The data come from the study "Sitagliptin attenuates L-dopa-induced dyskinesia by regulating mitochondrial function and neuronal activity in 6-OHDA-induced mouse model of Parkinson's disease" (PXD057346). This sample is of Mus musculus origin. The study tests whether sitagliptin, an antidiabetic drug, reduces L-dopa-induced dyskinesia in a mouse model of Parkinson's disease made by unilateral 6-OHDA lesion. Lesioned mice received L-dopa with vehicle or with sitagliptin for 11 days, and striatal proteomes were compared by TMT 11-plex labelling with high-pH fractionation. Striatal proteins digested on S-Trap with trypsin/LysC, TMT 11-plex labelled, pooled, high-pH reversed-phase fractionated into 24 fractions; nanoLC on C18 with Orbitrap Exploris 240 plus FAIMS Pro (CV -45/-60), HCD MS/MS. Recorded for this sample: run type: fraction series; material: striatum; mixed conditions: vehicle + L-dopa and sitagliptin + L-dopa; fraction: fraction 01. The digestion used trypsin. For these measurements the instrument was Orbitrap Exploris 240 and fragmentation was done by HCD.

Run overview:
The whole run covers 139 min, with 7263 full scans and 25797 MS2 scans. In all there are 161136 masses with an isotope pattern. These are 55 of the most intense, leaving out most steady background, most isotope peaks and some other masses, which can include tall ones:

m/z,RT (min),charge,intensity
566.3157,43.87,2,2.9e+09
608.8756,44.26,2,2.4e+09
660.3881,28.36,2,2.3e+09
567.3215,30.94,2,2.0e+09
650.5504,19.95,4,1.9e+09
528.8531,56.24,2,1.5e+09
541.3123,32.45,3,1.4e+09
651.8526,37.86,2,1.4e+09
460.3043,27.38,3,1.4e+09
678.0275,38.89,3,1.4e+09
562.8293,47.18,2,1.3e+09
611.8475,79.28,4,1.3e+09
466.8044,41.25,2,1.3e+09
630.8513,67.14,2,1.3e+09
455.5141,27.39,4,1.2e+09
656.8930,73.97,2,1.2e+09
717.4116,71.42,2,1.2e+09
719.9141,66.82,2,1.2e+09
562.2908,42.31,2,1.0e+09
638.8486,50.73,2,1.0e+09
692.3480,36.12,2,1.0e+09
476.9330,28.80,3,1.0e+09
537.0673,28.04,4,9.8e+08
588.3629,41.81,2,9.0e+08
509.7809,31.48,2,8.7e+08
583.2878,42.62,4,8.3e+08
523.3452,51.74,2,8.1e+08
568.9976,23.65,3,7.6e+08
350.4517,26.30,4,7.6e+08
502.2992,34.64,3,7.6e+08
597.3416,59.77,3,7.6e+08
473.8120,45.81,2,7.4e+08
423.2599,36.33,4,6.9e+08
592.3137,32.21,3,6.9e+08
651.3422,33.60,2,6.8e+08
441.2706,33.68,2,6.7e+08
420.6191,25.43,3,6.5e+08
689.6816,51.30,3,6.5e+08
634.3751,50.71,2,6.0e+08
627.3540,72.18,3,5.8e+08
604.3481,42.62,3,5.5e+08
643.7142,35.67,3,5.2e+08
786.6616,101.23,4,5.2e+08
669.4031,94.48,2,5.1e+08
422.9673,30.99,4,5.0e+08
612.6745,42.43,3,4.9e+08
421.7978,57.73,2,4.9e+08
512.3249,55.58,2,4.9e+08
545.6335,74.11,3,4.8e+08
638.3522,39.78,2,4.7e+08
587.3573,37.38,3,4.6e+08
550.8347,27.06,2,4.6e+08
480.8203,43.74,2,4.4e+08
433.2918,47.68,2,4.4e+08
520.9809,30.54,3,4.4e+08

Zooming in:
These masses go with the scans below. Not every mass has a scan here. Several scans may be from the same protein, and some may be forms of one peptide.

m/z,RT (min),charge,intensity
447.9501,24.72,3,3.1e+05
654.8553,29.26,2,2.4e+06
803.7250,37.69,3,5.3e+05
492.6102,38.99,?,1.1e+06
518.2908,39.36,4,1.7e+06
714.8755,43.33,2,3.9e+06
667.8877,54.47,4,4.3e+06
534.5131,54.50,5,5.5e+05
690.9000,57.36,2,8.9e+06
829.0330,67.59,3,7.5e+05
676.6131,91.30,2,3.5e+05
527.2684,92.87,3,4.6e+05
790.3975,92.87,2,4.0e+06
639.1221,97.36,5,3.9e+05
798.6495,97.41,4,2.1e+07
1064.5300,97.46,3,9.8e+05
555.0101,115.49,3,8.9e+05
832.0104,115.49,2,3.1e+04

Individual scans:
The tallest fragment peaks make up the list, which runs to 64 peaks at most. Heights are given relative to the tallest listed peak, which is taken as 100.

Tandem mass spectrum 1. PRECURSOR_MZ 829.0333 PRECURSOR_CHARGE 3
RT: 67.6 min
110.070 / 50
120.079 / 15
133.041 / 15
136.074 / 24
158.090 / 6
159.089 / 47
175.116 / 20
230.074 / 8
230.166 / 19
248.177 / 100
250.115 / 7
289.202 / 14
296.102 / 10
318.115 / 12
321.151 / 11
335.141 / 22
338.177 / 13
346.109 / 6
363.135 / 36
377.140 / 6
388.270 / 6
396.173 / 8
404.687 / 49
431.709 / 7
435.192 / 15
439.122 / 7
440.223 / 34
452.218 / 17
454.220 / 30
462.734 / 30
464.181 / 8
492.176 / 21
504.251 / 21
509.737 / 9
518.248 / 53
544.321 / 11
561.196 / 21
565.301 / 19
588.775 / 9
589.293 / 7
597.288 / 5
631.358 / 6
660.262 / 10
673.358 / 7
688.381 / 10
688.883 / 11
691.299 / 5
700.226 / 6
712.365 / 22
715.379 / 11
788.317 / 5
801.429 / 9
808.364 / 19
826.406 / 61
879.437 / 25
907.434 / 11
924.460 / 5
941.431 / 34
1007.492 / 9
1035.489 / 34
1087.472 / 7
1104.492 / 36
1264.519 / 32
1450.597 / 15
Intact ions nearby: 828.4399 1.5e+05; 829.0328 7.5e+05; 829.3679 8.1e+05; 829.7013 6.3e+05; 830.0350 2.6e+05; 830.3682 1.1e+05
Assignment: unidentified

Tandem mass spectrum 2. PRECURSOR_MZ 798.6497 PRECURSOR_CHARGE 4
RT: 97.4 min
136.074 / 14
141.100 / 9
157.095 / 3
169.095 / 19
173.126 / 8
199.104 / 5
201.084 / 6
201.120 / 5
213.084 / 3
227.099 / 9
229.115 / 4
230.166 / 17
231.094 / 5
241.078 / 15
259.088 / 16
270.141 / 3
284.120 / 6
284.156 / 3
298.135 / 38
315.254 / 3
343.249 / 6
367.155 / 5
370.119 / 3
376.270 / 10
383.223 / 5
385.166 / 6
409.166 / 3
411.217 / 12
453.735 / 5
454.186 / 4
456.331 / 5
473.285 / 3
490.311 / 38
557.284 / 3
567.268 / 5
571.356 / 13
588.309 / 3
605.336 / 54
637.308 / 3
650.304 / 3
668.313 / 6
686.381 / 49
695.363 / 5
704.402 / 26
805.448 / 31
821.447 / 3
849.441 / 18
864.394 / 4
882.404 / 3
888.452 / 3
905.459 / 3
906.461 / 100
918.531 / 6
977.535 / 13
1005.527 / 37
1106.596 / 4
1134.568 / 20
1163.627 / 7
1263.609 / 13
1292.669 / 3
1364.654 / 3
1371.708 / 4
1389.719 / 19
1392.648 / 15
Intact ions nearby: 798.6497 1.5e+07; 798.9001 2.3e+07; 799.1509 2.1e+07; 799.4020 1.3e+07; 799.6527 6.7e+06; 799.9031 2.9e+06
Assignment: [+229.1629]-LIDDYGVEEEPAELPEGTSLTVDNK[+229.1629]
Conf.: very high
Other contenders: n/a
Source protein: Transcriptional activator protein Pur-alpha (Pura, P42669)
Peak assignments:
136.074 / 14 (immonium Y)
141.100 / 9 (int(PA-CO))
157.095 / 3 (int(GV))
169.095 / 19 (int(PA))
173.126 / 8 (int(SL-CO))
199.104 / 5 (int(EP-CO))
201.084 / 6 (int(AE))
201.120 / 5 (int(SL))
213.084 / 3 (unknown)
227.099 / 9 (int(EP))
229.115 / 4 (int(ID))
230.166 / 17 (intact tag)
231.094 / 5 (int(EE-CO))
241.078 / 15 (int(EE-H2O))
259.088 / 16 (int(EE))
270.141 / 3 (unknown)
284.120 / 6 (int(PEG))
284.156 / 3 (unknown)
298.135 / 38 (int(EPA))
315.254 / 3 (a1)
343.249 / 6 (b1)
367.155 / 5 (unknown)
370.119 / 3 (unknown)
376.270 / 10 (y1)
383.223 / 5 (unknown)
385.166 / 6 (int(PEGT))
409.166 / 3 (unknown)
411.217 / 12 (int(PAEL))
453.735 / 5 (unknown)
454.186 / 4 (unknown)
456.331 / 5 (b2)
473.285 / 3 (y2-NH3)
490.311 / 38 (y2)
557.284 / 3 (unknown)
567.268 / 5 (unknown)
571.356 / 13 (b3)
588.309 / 3 (y3-NH3)
605.336 / 54 (y3)
637.308 / 3 (int(PAELPE))
650.304 / 3 (unknown)
668.313 / 6 (unknown)
686.381 / 49 (b4)
695.363 / 5 (y11++)
704.402 / 26 (y4)
805.448 / 31 (y5)
821.447 / 3 (a5)
849.441 / 18 (b5)
864.394 / 4 (unknown)
882.404 / 3 (unknown)
888.452 / 3 (b6-H2O)
905.459 / 3 (unknown)
906.461 / 100 (b6)
918.531 / 6 (y6)
977.535 / 13 (a7)
1005.527 / 37 (b7)
1106.596 / 4 (unknown)
1134.568 / 20 (b8)
1163.627 / 7 (y9)
1263.609 / 13 (b9)
1292.669 / 3 (y10)
1364.654 / 3 (a10)
1371.708 / 4 (y11-H2O)
1389.719 / 19 (y11)
1392.648 / 15 (b10)

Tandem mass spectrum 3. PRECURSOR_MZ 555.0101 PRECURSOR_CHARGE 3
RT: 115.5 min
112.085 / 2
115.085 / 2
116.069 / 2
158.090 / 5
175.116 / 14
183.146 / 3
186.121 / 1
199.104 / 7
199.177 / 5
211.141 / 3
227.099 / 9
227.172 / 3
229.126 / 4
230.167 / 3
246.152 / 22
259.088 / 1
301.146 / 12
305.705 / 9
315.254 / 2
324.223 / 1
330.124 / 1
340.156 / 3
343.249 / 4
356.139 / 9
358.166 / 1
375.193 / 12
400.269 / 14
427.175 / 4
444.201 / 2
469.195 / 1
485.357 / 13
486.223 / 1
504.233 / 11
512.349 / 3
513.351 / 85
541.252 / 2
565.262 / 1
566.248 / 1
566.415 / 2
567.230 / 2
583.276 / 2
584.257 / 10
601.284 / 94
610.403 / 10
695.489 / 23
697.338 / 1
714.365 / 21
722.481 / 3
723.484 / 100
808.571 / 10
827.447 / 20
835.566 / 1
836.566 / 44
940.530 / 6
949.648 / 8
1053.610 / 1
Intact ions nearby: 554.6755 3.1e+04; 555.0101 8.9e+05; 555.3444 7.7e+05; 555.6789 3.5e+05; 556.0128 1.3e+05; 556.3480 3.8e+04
Assignment: [+229.1629]-LGLPLLLLPEEAR
Conf.: very high
Other contenders: n/a
Source protein: tRNA-splicing endonuclease subunit Sen34 (Tsen34, Q8BMZ5)
Peak assignments:
112.085 / 2 (immonium R-NH3)
115.085 / 2 (unknown)
116.069 / 2 (unknown)
158.090 / 5 (y1-NH3)
175.116 / 14 (y1)
183.146 / 3 (int(LP-CO))
186.121 / 1 (unknown)
199.104 / 7 (int(PE-CO))
199.177 / 5 (int(LL-CO))
211.141 / 3 (int(LP))
227.099 / 9 (int(PE))
227.172 / 3 (int(LL))
229.126 / 4 (y2-NH3)
230.167 / 3 (intact tag)
246.152 / 22 (y2)
259.088 / 1 (int(EE))
301.146 / 12 (y5++)
305.705 / 9 (unknown)
315.254 / 2 (a1)
324.223 / 1 (int(LPL))
330.124 / 1 (int(EEA))
340.156 / 3 (unknown)
343.249 / 4 (b1)
356.139 / 9 (int(PEE))
358.166 / 1 (y3-NH3)
375.193 / 12 (y3)
400.269 / 14 (b2)
427.175 / 4 (int(PEEA))
444.201 / 2 (unknown)
469.195 / 1 (unknown)
485.357 / 13 (a3)
486.223 / 1 (y4-H2O)
504.233 / 11 (y4)
512.349 / 3 (unknown)
513.351 / 85 (b3)
541.252 / 2 (unknown)
565.262 / 1 (unknown)
566.248 / 1 (unknown)
566.415 / 2 (unknown)
567.230 / 2 (unknown)
583.276 / 2 (y5-H2O)
584.257 / 10 (y5-NH3)
601.284 / 94 (y5)
610.403 / 10 (b4)
695.489 / 23 (a5)
697.338 / 1 (y6-NH3)
714.365 / 21 (y6)
722.481 / 3 (unknown)
723.484 / 100 (b5)
808.571 / 10 (a6)
827.447 / 20 (y7)
835.566 / 1 (unknown)
836.566 / 44 (b6)
940.530 / 6 (y8)
949.648 / 8 (b7)
1053.610 / 1 (y9)

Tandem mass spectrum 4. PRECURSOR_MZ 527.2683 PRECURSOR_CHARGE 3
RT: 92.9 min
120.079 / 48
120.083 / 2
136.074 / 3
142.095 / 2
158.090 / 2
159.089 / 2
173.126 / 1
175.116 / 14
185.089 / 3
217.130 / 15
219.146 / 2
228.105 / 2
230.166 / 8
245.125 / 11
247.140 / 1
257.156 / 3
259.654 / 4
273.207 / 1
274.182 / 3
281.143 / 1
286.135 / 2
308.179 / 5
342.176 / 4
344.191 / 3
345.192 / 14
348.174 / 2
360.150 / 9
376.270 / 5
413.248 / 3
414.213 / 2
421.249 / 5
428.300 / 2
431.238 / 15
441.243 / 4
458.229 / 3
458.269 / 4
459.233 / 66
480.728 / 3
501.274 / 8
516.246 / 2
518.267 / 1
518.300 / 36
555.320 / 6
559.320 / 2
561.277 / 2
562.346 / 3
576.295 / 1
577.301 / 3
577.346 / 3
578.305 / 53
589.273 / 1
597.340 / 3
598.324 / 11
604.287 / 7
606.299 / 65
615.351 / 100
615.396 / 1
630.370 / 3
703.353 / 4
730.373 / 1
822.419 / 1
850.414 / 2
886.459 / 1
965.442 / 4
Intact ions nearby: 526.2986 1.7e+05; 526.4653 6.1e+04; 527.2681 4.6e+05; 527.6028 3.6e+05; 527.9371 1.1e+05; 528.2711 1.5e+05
Assignment: [+229.1629]-DNFPFDPPFVR
Conf.: very high
Other contenders: n/a
Source protein: Ubiquitin-conjugating enzyme E2 Q1 (Ube2q1, Q7TSS2) (or a close relative)
Peak assignments:
120.079 / 48 (immonium F)
120.083 / 2 (unknown)
136.074 / 3 (unknown)
142.095 / 2 (unknown)
158.090 / 2 (y1-NH3)
159.089 / 2 (unknown)
173.126 / 1 (unknown)
175.116 / 14 (y1)
185.089 / 3 (unknown)
217.130 / 15 (int(FP-CO))
219.146 / 2 (int(FV-CO))
228.105 / 2 (unknown)
230.166 / 8 (intact tag)
245.125 / 11 (int(FP))
247.140 / 1 (int(FV))
257.156 / 3 (y2-NH3)
259.654 / 4 (y4++)
273.207 / 1 (unknown)
274.182 / 3 (y2)
281.143 / 1 (unknown)
286.135 / 2 (unknown)
308.179 / 5 (y5++)
342.176 / 4 (int(PPF))
344.191 / 3 (int(PFV))
345.192 / 14 (b1)
348.174 / 2 (unknown)
360.150 / 9 (int(PFD))
376.270 / 5 (unknown)
413.248 / 3 (unknown)
414.213 / 2 (unknown)
421.249 / 5 (y3)
428.300 / 2 (unknown)
431.238 / 15 (a2)
441.243 / 4 (int(PPFV))
458.229 / 3 (unknown)
458.269 / 4 (unknown)
459.233 / 66 (b2)
480.728 / 3 (unknown)
501.274 / 8 (y4-NH3)
516.246 / 2 (unknown)
518.267 / 1 (unknown)
518.300 / 36 (y4)
555.320 / 6 (unknown)
559.320 / 2 (unknown)
561.277 / 2 (unknown)
562.346 / 3 (unknown)
576.295 / 1 (unknown)
577.301 / 3 (unknown)
577.346 / 3 (unknown)
578.305 / 53 (a3)
589.273 / 1 (b3-NH3)
597.340 / 3 (unknown)
598.324 / 11 (y5-NH3)
604.287 / 7 (unknown)
606.299 / 65 (b3)
615.351 / 100 (y5)
615.396 / 1 (unknown)
630.370 / 3 (unknown)
703.353 / 4 (b4)
730.373 / 1 (y6)
822.419 / 1 (a5)
850.414 / 2 (b5)
886.459 / 1 (unknown)
965.442 / 4 (b6)

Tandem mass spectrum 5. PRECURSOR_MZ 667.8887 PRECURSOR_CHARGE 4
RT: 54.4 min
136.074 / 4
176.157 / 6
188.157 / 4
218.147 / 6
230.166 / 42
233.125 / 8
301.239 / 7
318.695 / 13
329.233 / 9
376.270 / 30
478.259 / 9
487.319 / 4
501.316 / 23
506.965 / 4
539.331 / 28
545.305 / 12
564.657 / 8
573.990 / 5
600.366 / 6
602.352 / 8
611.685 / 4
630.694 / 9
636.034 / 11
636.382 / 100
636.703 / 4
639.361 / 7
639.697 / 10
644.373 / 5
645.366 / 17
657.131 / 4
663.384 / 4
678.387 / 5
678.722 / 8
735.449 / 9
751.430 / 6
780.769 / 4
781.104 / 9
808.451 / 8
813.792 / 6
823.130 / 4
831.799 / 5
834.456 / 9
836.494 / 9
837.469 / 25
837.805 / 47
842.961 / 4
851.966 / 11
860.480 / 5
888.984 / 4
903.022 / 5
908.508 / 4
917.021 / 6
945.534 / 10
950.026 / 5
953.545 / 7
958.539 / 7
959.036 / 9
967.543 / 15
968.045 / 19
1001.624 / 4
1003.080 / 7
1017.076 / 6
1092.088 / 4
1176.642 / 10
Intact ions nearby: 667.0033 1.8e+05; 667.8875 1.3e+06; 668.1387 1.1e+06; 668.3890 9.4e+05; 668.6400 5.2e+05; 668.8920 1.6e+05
Assignment: [+229.1629]-VSEVK[+229.1629]PTYRNSITVPYK[+229.1629]
Conf.: very high
Other contenders: n/a
Source protein: Transcriptional activator protein Pur-alpha (Pura, P42669)
Peak assignments:
136.074 / 4 (immonium Y)
176.157 / 6 (unknown)
188.157 / 4 (unknown)
218.147 / 6 (unknown)
230.166 / 42 (intact tag)
233.125 / 8 (unknown)
301.239 / 7 (a1)
318.695 / 13 (y3++)
329.233 / 9 (b1)
376.270 / 30 (y1)
478.259 / 9 (unknown)
487.319 / 4 (unknown)
501.316 / 23 (b5++)
506.965 / 4 (b9+++)
539.331 / 28 (y2)
545.305 / 12 (b3)
564.657 / 8 (unknown)
573.990 / 5 (b11+++)
600.366 / 6 (b7++)
602.352 / 8 (unknown)
611.685 / 4 (b12+++)
630.694 / 9 (unknown)
636.034 / 11 (unknown)
636.382 / 100 (y3)
636.703 / 4 (unknown)
639.361 / 7 (unknown)
639.697 / 10 (unknown)
644.373 / 5 (b4)
645.366 / 17 (b13+++)
657.131 / 4 (unknown)
663.384 / 4 (precursor-H2O++++)
678.387 / 5 (b14+++)
678.722 / 8 (b14+++ iso1)
735.449 / 9 (y4)
751.430 / 6 (b9-NH3++)
780.769 / 4 (y16+++)
781.104 / 9 (y16+++ iso1)
808.451 / 8 (b10-NH3++)
813.792 / 6 (unknown)
823.130 / 4 (unknown)
831.799 / 5 (unknown)
834.456 / 9 (y12++)
836.494 / 9 (y5)
837.469 / 25 (unknown)
837.805 / 47 (unknown)
842.961 / 4 (unknown)
851.966 / 11 (b11-NH3++)
860.480 / 5 (b11++)
888.984 / 4 (unknown)
903.022 / 5 (unknown)
908.508 / 4 (b12-NH3++)
917.021 / 6 (b12++)
945.534 / 10 (unknown)
950.026 / 5 (unknown)
953.545 / 7 (unknown)
958.539 / 7 (b13-H2O++)
959.036 / 9 (b13-NH3++)
967.543 / 15 (b13++)
968.045 / 19 (b13++ iso1)
1001.624 / 4 (b5)
1003.080 / 7 (unknown)
1017.076 / 6 (b14++)
1092.088 / 4 (unknown)
1176.642 / 10 (unknown)

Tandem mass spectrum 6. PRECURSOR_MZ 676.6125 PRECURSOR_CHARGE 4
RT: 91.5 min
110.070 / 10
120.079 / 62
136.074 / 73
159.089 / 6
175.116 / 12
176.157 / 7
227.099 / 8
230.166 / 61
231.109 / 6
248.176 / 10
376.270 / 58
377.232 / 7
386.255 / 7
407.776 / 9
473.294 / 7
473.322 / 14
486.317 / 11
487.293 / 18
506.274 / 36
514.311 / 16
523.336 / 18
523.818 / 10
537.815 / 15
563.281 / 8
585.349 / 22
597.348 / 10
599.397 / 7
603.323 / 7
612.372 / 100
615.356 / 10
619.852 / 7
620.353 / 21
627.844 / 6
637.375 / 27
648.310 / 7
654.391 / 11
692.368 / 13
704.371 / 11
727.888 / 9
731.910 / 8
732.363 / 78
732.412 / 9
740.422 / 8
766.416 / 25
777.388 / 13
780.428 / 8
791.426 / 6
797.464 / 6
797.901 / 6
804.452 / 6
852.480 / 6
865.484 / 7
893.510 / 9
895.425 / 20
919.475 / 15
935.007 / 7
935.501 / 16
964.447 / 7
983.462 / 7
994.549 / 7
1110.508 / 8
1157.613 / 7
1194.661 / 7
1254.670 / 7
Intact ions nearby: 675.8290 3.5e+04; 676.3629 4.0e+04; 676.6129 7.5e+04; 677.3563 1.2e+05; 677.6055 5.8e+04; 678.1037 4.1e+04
Assignment: [+229.1629]-FEPEYSQIK[+229.1629]QEVENFK[+229.1629] at M+1
Conf.: very high
Other contenders: n/a
Source protein: La-related protein 1 (Larp1, Q6ZQ58)
Peak assignments:
110.070 / 10 (unknown)
120.079 / 62 (immonium F)
136.074 / 73 (immonium Y)
159.089 / 6 (unknown)
175.116 / 12 (unknown)
176.157 / 7 (unknown)
227.099 / 8 (int(EP))
230.166 / 61 (intact tag)
231.109 / 6 (unknown)
248.176 / 10 (unknown)
376.270 / 58 (y1)
377.232 / 7 (b1)
386.255 / 7 (unknown)
407.776 / 9 (unknown)
473.294 / 7 (unknown)
473.322 / 14 (unknown)
486.317 / 11 (int(K[+229.1629]Q))
487.293 / 18 (unknown)
506.274 / 36 (b2)
514.311 / 16 (unknown)
523.336 / 18 (y2)
523.818 / 10 (unknown)
537.815 / 15 (unknown)
563.281 / 8 (unknown)
585.349 / 22 (unknown)
597.348 / 10 (int(K[+229.1629]QE-H2O))
599.397 / 7 (int(QIK[+229.1629]))
603.323 / 7 (b3)
612.372 / 100 (unknown)
615.356 / 10 (int(K[+229.1629]QE))
619.852 / 7 (unknown)
620.353 / 21 (y3-NH3)
627.844 / 6 (unknown)
637.375 / 27 (y3)
648.310 / 7 (unknown)
654.391 / 11 (unknown)
692.368 / 13 (unknown)
704.371 / 11 (a4)
727.888 / 9 (unknown)
731.910 / 8 (y8-NH3++)
732.363 / 78 (b4)
732.412 / 9 (y8-NH3++ iso1)
740.422 / 8 (y8++)
766.416 / 25 (y4)
777.388 / 13 (unknown)
780.428 / 8 (unknown)
791.426 / 6 (unknown)
797.464 / 6 (unknown)
797.901 / 6 (unknown)
804.452 / 6 (unknown)
852.480 / 6 (y10-NH3++)
865.484 / 7 (y5)
893.510 / 9 (unknown)
895.425 / 20 (b5)
919.475 / 15 (b11++)
935.007 / 7 (unknown)
935.501 / 16 (unknown)
964.447 / 7 (b6-H2O)
983.462 / 7 (unknown)
994.549 / 7 (unknown)
1110.508 / 8 (b7)
1157.613 / 7 (unknown)
1194.661 / 7 (unknown)
1254.670 / 7 (unknown)

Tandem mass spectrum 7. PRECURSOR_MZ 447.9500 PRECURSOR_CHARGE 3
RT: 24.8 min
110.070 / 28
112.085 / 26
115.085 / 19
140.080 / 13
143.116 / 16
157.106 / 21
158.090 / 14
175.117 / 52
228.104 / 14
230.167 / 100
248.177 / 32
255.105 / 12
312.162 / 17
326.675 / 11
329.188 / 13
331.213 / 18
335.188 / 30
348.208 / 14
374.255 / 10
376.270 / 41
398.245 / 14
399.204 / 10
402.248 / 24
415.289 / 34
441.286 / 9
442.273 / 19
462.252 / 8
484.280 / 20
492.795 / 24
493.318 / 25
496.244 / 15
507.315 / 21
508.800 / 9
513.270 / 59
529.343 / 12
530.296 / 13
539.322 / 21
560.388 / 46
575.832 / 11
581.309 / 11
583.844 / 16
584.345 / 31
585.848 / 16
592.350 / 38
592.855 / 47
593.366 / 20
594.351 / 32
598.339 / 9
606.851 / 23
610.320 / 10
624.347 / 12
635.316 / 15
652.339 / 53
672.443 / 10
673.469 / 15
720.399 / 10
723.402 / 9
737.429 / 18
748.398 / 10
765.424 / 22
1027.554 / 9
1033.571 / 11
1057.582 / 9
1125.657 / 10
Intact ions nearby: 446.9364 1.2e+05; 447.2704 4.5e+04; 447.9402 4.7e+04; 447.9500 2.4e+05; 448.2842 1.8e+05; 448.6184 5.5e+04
Assignment: RQLDRIIAK[+229.1629]
Conf.: very high
Other contenders: n/a
Source protein: ATP-dependent RNA helicase DHX15 (Dhx15, O35286)
Peak assignments:
110.070 / 28 (unknown)
112.085 / 26 (immonium R-NH3)
115.085 / 19 (unknown)
140.080 / 13 (unknown)
143.116 / 16 (unknown)
157.106 / 21 (unknown)
158.090 / 14 (unknown)
175.117 / 52 (unknown)
228.104 / 14 (unknown)
230.167 / 100 (intact tag)
248.177 / 32 (unknown)
255.105 / 12 (unknown)
312.162 / 17 (unknown)
326.675 / 11 (b5-NH3++)
329.188 / 13 (unknown)
331.213 / 18 (unknown)
335.188 / 30 (b5++)
348.208 / 14 (unknown)
374.255 / 10 (unknown)
376.270 / 41 (y1)
398.245 / 14 (b3)
399.204 / 10 (unknown)
402.248 / 24 (unknown)
415.289 / 34 (y5++)
441.286 / 9 (unknown)
442.273 / 19 (precursor-NH3+++)
462.252 / 8 (unknown)
484.280 / 20 (unknown)
492.795 / 24 (unknown)
493.318 / 25 (unknown)
496.244 / 15 (b4-NH3)
507.315 / 21 (unknown)
508.800 / 9 (unknown)
513.270 / 59 (b4)
529.343 / 12 (y7++)
530.296 / 13 (unknown)
539.322 / 21 (unknown)
560.388 / 46 (y3)
575.832 / 11 (unknown)
581.309 / 11 (unknown)
583.844 / 16 (unknown)
584.345 / 31 (unknown)
585.848 / 16 (unknown)
592.350 / 38 (unknown)
592.855 / 47 (unknown)
593.366 / 20 (y8++)
594.351 / 32 (unknown)
598.339 / 9 (unknown)
606.851 / 23 (unknown)
610.320 / 10 (unknown)
624.347 / 12 (unknown)
635.316 / 15 (unknown)
652.339 / 53 (b5-NH3)
672.443 / 10 (unknown)
673.469 / 15 (y4)
720.399 / 10 (unknown)
723.402 / 9 (unknown)
737.429 / 18 (unknown)
748.398 / 10 (unknown)
765.424 / 22 (b6-NH3)
1027.554 / 9 (unknown)
1033.571 / 11 (unknown)
1057.582 / 9 (unknown)
1125.657 / 10 (unknown)

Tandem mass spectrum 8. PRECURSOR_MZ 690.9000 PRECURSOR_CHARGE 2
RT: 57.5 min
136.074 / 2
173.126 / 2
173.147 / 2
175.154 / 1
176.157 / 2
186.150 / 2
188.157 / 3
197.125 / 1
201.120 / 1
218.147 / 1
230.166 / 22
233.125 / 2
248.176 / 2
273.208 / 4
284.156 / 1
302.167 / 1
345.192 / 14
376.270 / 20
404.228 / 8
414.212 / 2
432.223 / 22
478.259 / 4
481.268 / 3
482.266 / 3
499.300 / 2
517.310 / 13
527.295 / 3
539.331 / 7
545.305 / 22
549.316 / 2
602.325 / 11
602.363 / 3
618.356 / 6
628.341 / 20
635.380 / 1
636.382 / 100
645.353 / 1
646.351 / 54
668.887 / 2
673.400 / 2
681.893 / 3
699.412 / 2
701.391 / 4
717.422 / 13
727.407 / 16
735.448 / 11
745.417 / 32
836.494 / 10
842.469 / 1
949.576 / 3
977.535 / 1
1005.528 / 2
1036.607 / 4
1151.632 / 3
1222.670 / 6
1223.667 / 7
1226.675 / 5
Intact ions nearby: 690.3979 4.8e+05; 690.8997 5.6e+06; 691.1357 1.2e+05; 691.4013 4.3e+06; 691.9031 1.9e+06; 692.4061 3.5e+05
Against scan 5, the neutral mass is about 1287.74 Da lighter. The peaks in common include scan 5's y1, y2, y3, y4 and y5.
Assignment: [+229.1629]-N[+0.9840]SITVPYK[+229.1629]
Conf.: very high
Other contenders: n/a
Source protein: Transcriptional activator protein Pur-alpha (Pura, P42669)
Peak assignments:
136.074 / 2 (immonium Y)
173.126 / 2 (int(SI-CO))
173.147 / 2 (unknown)
175.154 / 1 (unknown)
176.157 / 2 (unknown)
186.150 / 2 (unknown)
188.157 / 3 (unknown)
197.125 / 1 (int(VP))
201.120 / 1 (int(SI))
218.147 / 1 (unknown)
230.166 / 22 (intact tag)
233.125 / 2 (unknown)
248.176 / 2 (unknown)
273.208 / 4 (unknown)
284.156 / 1 (int(SIT-H2O))
302.167 / 1 (int(SIT))
345.192 / 14 (b1)
376.270 / 20 (y1)
404.228 / 8 (a2)
414.212 / 2 (b2-H2O)
432.223 / 22 (b2)
478.259 / 4 (unknown)
481.268 / 3 (unknown)
482.266 / 3 (unknown)
499.300 / 2 (unknown)
517.310 / 13 (a3)
527.295 / 3 (b3-H2O)
539.331 / 7 (y2)
545.305 / 22 (b3)
549.316 / 2 (unknown)
602.325 / 11 (unknown)
602.363 / 3 (unknown)
618.356 / 6 (a4)
628.341 / 20 (b4-H2O)
635.380 / 1 (unknown)
636.382 / 100 (y3)
645.353 / 1 (unknown)
646.351 / 54 (b4)
668.887 / 2 (unknown)
673.400 / 2 (unknown)
681.893 / 3 (precursor-H2O++)
699.412 / 2 (unknown)
701.391 / 4 (unknown)
717.422 / 13 (a5)
727.407 / 16 (b5-H2O)
735.448 / 11 (y4)
745.417 / 32 (b5)
836.494 / 10 (y5)
842.469 / 1 (b6)
949.576 / 3 (y6)
977.535 / 1 (a7)
1005.528 / 2 (b7)
1036.607 / 4 (y7)
1151.632 / 3 (unknown)
1222.670 / 6 (unknown)
1223.667 / 7 (unknown)
1226.675 / 5 (unknown)

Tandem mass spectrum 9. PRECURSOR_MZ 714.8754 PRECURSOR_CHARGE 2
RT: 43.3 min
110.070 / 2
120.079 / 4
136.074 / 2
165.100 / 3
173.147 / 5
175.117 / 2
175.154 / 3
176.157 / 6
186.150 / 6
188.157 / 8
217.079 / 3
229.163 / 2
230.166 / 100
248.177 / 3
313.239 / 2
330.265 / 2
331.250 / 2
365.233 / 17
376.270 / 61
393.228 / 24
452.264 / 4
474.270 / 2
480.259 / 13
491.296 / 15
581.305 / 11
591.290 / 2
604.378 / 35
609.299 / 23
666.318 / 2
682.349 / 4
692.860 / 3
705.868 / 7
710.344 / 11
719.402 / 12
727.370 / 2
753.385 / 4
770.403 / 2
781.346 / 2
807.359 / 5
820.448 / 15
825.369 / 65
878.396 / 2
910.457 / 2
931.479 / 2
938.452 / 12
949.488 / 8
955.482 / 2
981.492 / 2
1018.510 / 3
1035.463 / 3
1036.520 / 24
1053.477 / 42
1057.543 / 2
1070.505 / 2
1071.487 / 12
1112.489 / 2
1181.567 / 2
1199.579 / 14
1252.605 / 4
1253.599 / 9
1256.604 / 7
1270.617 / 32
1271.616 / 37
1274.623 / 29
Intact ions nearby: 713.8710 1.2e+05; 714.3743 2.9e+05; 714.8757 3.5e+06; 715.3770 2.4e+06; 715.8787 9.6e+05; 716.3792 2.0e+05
Assignment: [+229.1629]-YSETDLDK[+229.1629]
Conf.: very high
Other contenders: n/a
Source protein: PH and SEC7 domain-containing protein 1 (Psd, Q5DTT2)
Peak assignments:
110.070 / 2 (unknown)
120.079 / 4 (unknown)
136.074 / 2 (immonium Y)
165.100 / 3 (unknown)
173.147 / 5 (unknown)
175.117 / 2 (unknown)
175.154 / 3 (unknown)
176.157 / 6 (unknown)
186.150 / 6 (unknown)
188.157 / 8 (unknown)
217.079 / 3 (int(SE))
229.163 / 2 (unknown)
230.166 / 100 (intact tag)
248.177 / 3 (unknown)
313.239 / 2 (unknown)
330.265 / 2 (unknown)
331.250 / 2 (unknown)
365.233 / 17 (a1)
376.270 / 61 (y1)
393.228 / 24 (b1)
452.264 / 4 (a2)
474.270 / 2 (y2-NH3)
480.259 / 13 (b2)
491.296 / 15 (y2)
581.305 / 11 (a3)
591.290 / 2 (b3-H2O)
604.378 / 35 (y3)
609.299 / 23 (b3)
666.318 / 2 (unknown)
682.349 / 4 (a4)
692.860 / 3 (unknown)
705.868 / 7 (precursor-H2O++)
710.344 / 11 (b4)
719.402 / 12 (y4)
727.370 / 2 (unknown)
753.385 / 4 (unknown)
770.403 / 2 (unknown)
781.346 / 2 (unknown)
807.359 / 5 (b5-H2O)
820.448 / 15 (y5)
825.369 / 65 (b5)
878.396 / 2 (unknown)
910.457 / 2 (a6)
931.479 / 2 (y6-H2O)
938.452 / 12 (b6)
949.488 / 8 (y6)
955.482 / 2 (unknown)
981.492 / 2 (unknown)
1018.510 / 3 (y7-H2O)
1035.463 / 3 (b7-H2O)
1036.520 / 24 (y7)
1053.477 / 42 (b7)
1057.543 / 2 (unknown)
1070.505 / 2 (unknown)
1071.487 / 12 (unknown)
1112.489 / 2 (unknown)
1181.567 / 2 (unknown)
1199.579 / 14 (unknown)
1252.605 / 4 (unknown)
1253.599 / 9 (unknown)
1256.604 / 7 (unknown)
1270.617 / 32 (unknown)
1271.616 / 37 (unknown)
1274.623 / 29 (unknown)

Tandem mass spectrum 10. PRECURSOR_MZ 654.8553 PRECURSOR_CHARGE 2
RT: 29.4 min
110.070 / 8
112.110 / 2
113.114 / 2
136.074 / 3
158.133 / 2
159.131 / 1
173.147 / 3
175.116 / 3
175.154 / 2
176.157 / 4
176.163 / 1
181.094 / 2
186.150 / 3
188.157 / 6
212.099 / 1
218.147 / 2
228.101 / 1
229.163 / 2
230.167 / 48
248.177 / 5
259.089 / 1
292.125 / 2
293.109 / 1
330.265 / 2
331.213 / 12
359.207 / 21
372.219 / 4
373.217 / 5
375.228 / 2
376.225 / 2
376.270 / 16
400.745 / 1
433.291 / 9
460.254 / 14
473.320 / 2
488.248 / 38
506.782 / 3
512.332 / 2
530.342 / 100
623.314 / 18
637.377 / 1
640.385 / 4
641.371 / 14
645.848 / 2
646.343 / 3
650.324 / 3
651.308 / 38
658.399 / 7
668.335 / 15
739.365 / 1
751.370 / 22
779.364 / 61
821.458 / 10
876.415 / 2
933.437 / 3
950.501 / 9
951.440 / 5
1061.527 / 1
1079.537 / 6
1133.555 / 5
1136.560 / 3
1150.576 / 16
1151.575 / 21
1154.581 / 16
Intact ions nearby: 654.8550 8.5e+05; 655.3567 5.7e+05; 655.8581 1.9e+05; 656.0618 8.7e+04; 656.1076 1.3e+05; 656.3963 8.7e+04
Assignment: [+229.1629]-EEYQPGK[+229.1629]
Conf.: very high
Other contenders: n/a
Source protein: PH and SEC7 domain-containing protein 1 (Psd, Q5DTT2)
Peak assignments:
110.070 / 8 (unknown)
112.110 / 2 (unknown)
113.114 / 2 (unknown)
136.074 / 3 (immonium Y)
158.133 / 2 (unknown)
159.131 / 1 (unknown)
173.147 / 3 (unknown)
175.116 / 3 (unknown)
175.154 / 2 (unknown)
176.157 / 4 (unknown)
176.163 / 1 (unknown)
181.094 / 2 (unknown)
186.150 / 3 (unknown)
188.157 / 6 (unknown)
212.099 / 1 (unknown)
218.147 / 2 (unknown)
228.101 / 1 (unknown)
229.163 / 2 (unknown)
230.167 / 48 (intact tag)
248.177 / 5 (unknown)
259.089 / 1 (unknown)
292.125 / 2 (int(YQ))
293.109 / 1 (int(EY))
330.265 / 2 (unknown)
331.213 / 12 (a1)
359.207 / 21 (b1)
372.219 / 4 (unknown)
373.217 / 5 (unknown)
375.228 / 2 (unknown)
376.225 / 2 (unknown)
376.270 / 16 (y1)
400.745 / 1 (unknown)
433.291 / 9 (y2)
460.254 / 14 (a2)
473.320 / 2 (unknown)
488.248 / 38 (b2)
506.782 / 3 (unknown)
512.332 / 2 (y3-H2O)
530.342 / 100 (y3)
623.314 / 18 (a3)
637.377 / 1 (unknown)
640.385 / 4 (y4-H2O)
641.371 / 14 (y4-NH3)
645.848 / 2 (precursor-H2O++)
646.343 / 3 (precursor-NH3++)
650.324 / 3 (unknown)
651.308 / 38 (b3)
658.399 / 7 (y4)
668.335 / 15 (unknown)
739.365 / 1 (unknown)
751.370 / 22 (a4)
779.364 / 61 (b4)
821.458 / 10 (y5)
876.415 / 2 (b5)
933.437 / 3 (b6)
950.501 / 9 (y6)
951.440 / 5 (unknown)
1061.527 / 1 (unknown)
1079.537 / 6 (unknown)
1133.555 / 5 (unknown)
1136.560 / 3 (unknown)
1150.576 / 16 (unknown)
1151.575 / 21 (unknown)
1154.581 / 16 (unknown)

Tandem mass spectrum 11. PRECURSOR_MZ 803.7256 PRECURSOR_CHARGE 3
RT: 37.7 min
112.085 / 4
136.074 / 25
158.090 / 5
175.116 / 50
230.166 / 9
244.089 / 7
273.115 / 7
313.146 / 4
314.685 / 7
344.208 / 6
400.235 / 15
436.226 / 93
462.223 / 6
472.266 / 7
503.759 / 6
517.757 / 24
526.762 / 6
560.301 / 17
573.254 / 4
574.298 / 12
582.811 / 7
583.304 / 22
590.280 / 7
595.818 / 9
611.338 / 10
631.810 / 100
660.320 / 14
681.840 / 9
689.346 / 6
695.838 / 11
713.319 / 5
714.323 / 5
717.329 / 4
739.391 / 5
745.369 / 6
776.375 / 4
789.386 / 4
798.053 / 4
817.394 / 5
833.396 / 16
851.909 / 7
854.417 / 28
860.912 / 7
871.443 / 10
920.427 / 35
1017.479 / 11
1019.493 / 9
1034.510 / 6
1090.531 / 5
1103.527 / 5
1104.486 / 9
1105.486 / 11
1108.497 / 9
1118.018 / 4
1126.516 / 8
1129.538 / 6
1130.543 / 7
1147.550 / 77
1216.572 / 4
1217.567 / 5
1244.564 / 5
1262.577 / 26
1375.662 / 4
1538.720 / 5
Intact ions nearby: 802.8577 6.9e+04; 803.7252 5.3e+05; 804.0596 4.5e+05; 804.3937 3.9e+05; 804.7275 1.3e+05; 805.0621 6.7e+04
Assignment: [+229.1629]-NQRQDYLN[+0.9840]GAVSGSVQATDR
Conf.: very high
Other contenders: n/a
Source protein: Ubiquitin-conjugating enzyme E2 Q1 (Ube2q1, Q7TSS2)
Peak assignments:
112.085 / 4 (immonium R-NH3)
136.074 / 25 (immonium Y)
158.090 / 5 (y1-NH3)
175.116 / 50 (y1)
230.166 / 9 (intact tag)
244.089 / 7 (int(QD))
273.115 / 7 (y2-NH3)
313.146 / 4 (unknown)
314.685 / 7 (b3++)
344.208 / 6 (b1)
400.235 / 15 (unknown)
436.226 / 93 (b5++)
462.223 / 6 (y4)
472.266 / 7 (b2)
503.759 / 6 (unknown)
517.757 / 24 (b6++)
526.762 / 6 (unknown)
560.301 / 17 (unknown)
573.254 / 4 (y5-NH3)
574.298 / 12 (b7++)
582.811 / 7 (unknown)
583.304 / 22 (unknown)
590.280 / 7 (y5)
595.818 / 9 (unknown)
611.338 / 10 (b3-NH3)
631.810 / 100 (b8++)
660.320 / 14 (b9++)
681.840 / 9 (unknown)
689.346 / 6 (y6)
695.838 / 11 (b10++)
713.319 / 5 (unknown)
714.323 / 5 (unknown)
717.329 / 4 (unknown)
739.391 / 5 (b4-NH3)
745.369 / 6 (b11++)
776.375 / 4 (y7)
789.386 / 4 (unknown)
798.053 / 4 (precursor-NH3+++)
817.394 / 5 (b13++)
833.396 / 16 (y8)
851.909 / 7 (b14-H2O++)
854.417 / 28 (b5-NH3)
860.912 / 7 (b14++)
871.443 / 10 (b5)
920.427 / 35 (y9)
1017.479 / 11 (b6-NH3)
1019.493 / 9 (y10)
1034.510 / 6 (b6)
1090.531 / 5 (y11)
1103.527 / 5 (unknown)
1104.486 / 9 (unknown)
1105.486 / 11 (unknown)
1108.497 / 9 (unknown)
1118.018 / 4 (b19++)
1126.516 / 8 (unknown)
1129.538 / 6 (y12-H2O)
1130.543 / 7 (y12-H2O iso1)
1147.550 / 77 (y12)
1216.572 / 4 (unknown)
1217.567 / 5 (unknown)
1244.564 / 5 (y13-H2O)
1262.577 / 26 (y13)
1375.662 / 4 (y14)
1538.720 / 5 (y15)

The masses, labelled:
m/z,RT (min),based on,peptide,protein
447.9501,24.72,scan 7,RQLDRIIAK[+229.1629],Dhx15
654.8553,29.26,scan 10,[+229.1629]-EEYQPGK[+229.1629],Psd
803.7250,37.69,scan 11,[+229.1629]-NQRQDYLN[+0.9840]GAVSGSVQATDR,Ube2q1
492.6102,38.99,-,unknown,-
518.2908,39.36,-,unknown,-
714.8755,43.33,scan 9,[+229.1629]-YSETDLDK[+229.1629],Psd
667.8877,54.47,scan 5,[+229.1629]-VSEVK[+229.1629]PTYRNSITVPYK[+229.1629],Pura
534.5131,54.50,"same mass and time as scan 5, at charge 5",[+229.1629]-VSEVK[+229.1629]PTYRNSITVPYK[+229.1629],Pura
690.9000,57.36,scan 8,[+229.1629]-N[+0.9840]SITVPYK[+229.1629],Pura
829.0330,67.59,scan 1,unknown,-
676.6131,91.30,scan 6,[+229.1629]-FEPEYSQIK[+229.1629]QEVENFK[+229.1629] at M+1,Larp1
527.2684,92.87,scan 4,[+229.1629]-DNFPFDPPFVR,Ube2q1 (or a close relative)
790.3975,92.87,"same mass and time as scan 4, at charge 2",[+229.1629]-DNFPFDPPFVR,Ube2q1 (or a close relative)
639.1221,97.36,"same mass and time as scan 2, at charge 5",[+229.1629]-LIDDYGVEEEPAELPEGTSLTVDNK[+229.1629],Pura
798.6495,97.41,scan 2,[+229.1629]-LIDDYGVEEEPAELPEGTSLTVDNK[+229.1629],Pura
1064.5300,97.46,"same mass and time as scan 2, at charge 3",[+229.1629]-LIDDYGVEEEPAELPEGTSLTVDNK[+229.1629],Pura
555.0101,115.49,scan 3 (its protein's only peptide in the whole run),[+229.1629]-LGLPLLLLPEEAR,Tsen34 (rests on one peptide)
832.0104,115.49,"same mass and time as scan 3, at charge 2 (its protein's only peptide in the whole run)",[+229.1629]-LGLPLLLLPEEAR,Tsen34 (rests on one peptide)

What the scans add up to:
- Scans 2, 5 and 8: 3 peptides of Transcriptional activator protein Pur-alpha (Pura, P42669). These scans cover residues 204-228 and 245-261 of its 321 residues.
- Scans 4 and 11: 2 peptides of Ubiquitin-conjugating enzyme E2 Q1 (Ube2q1, Q7TSS2). These scans cover residues 236-255 and 323-333 of its 422 residues. 1 of the peptides could also come from a close relative.
- Scans 9 and 10: 2 peptides of PH and SEC7 domain-containing protein 1 (Psd, Q5DTT2). These scans cover residues 282-289 and 800-806 of its 1024 residues.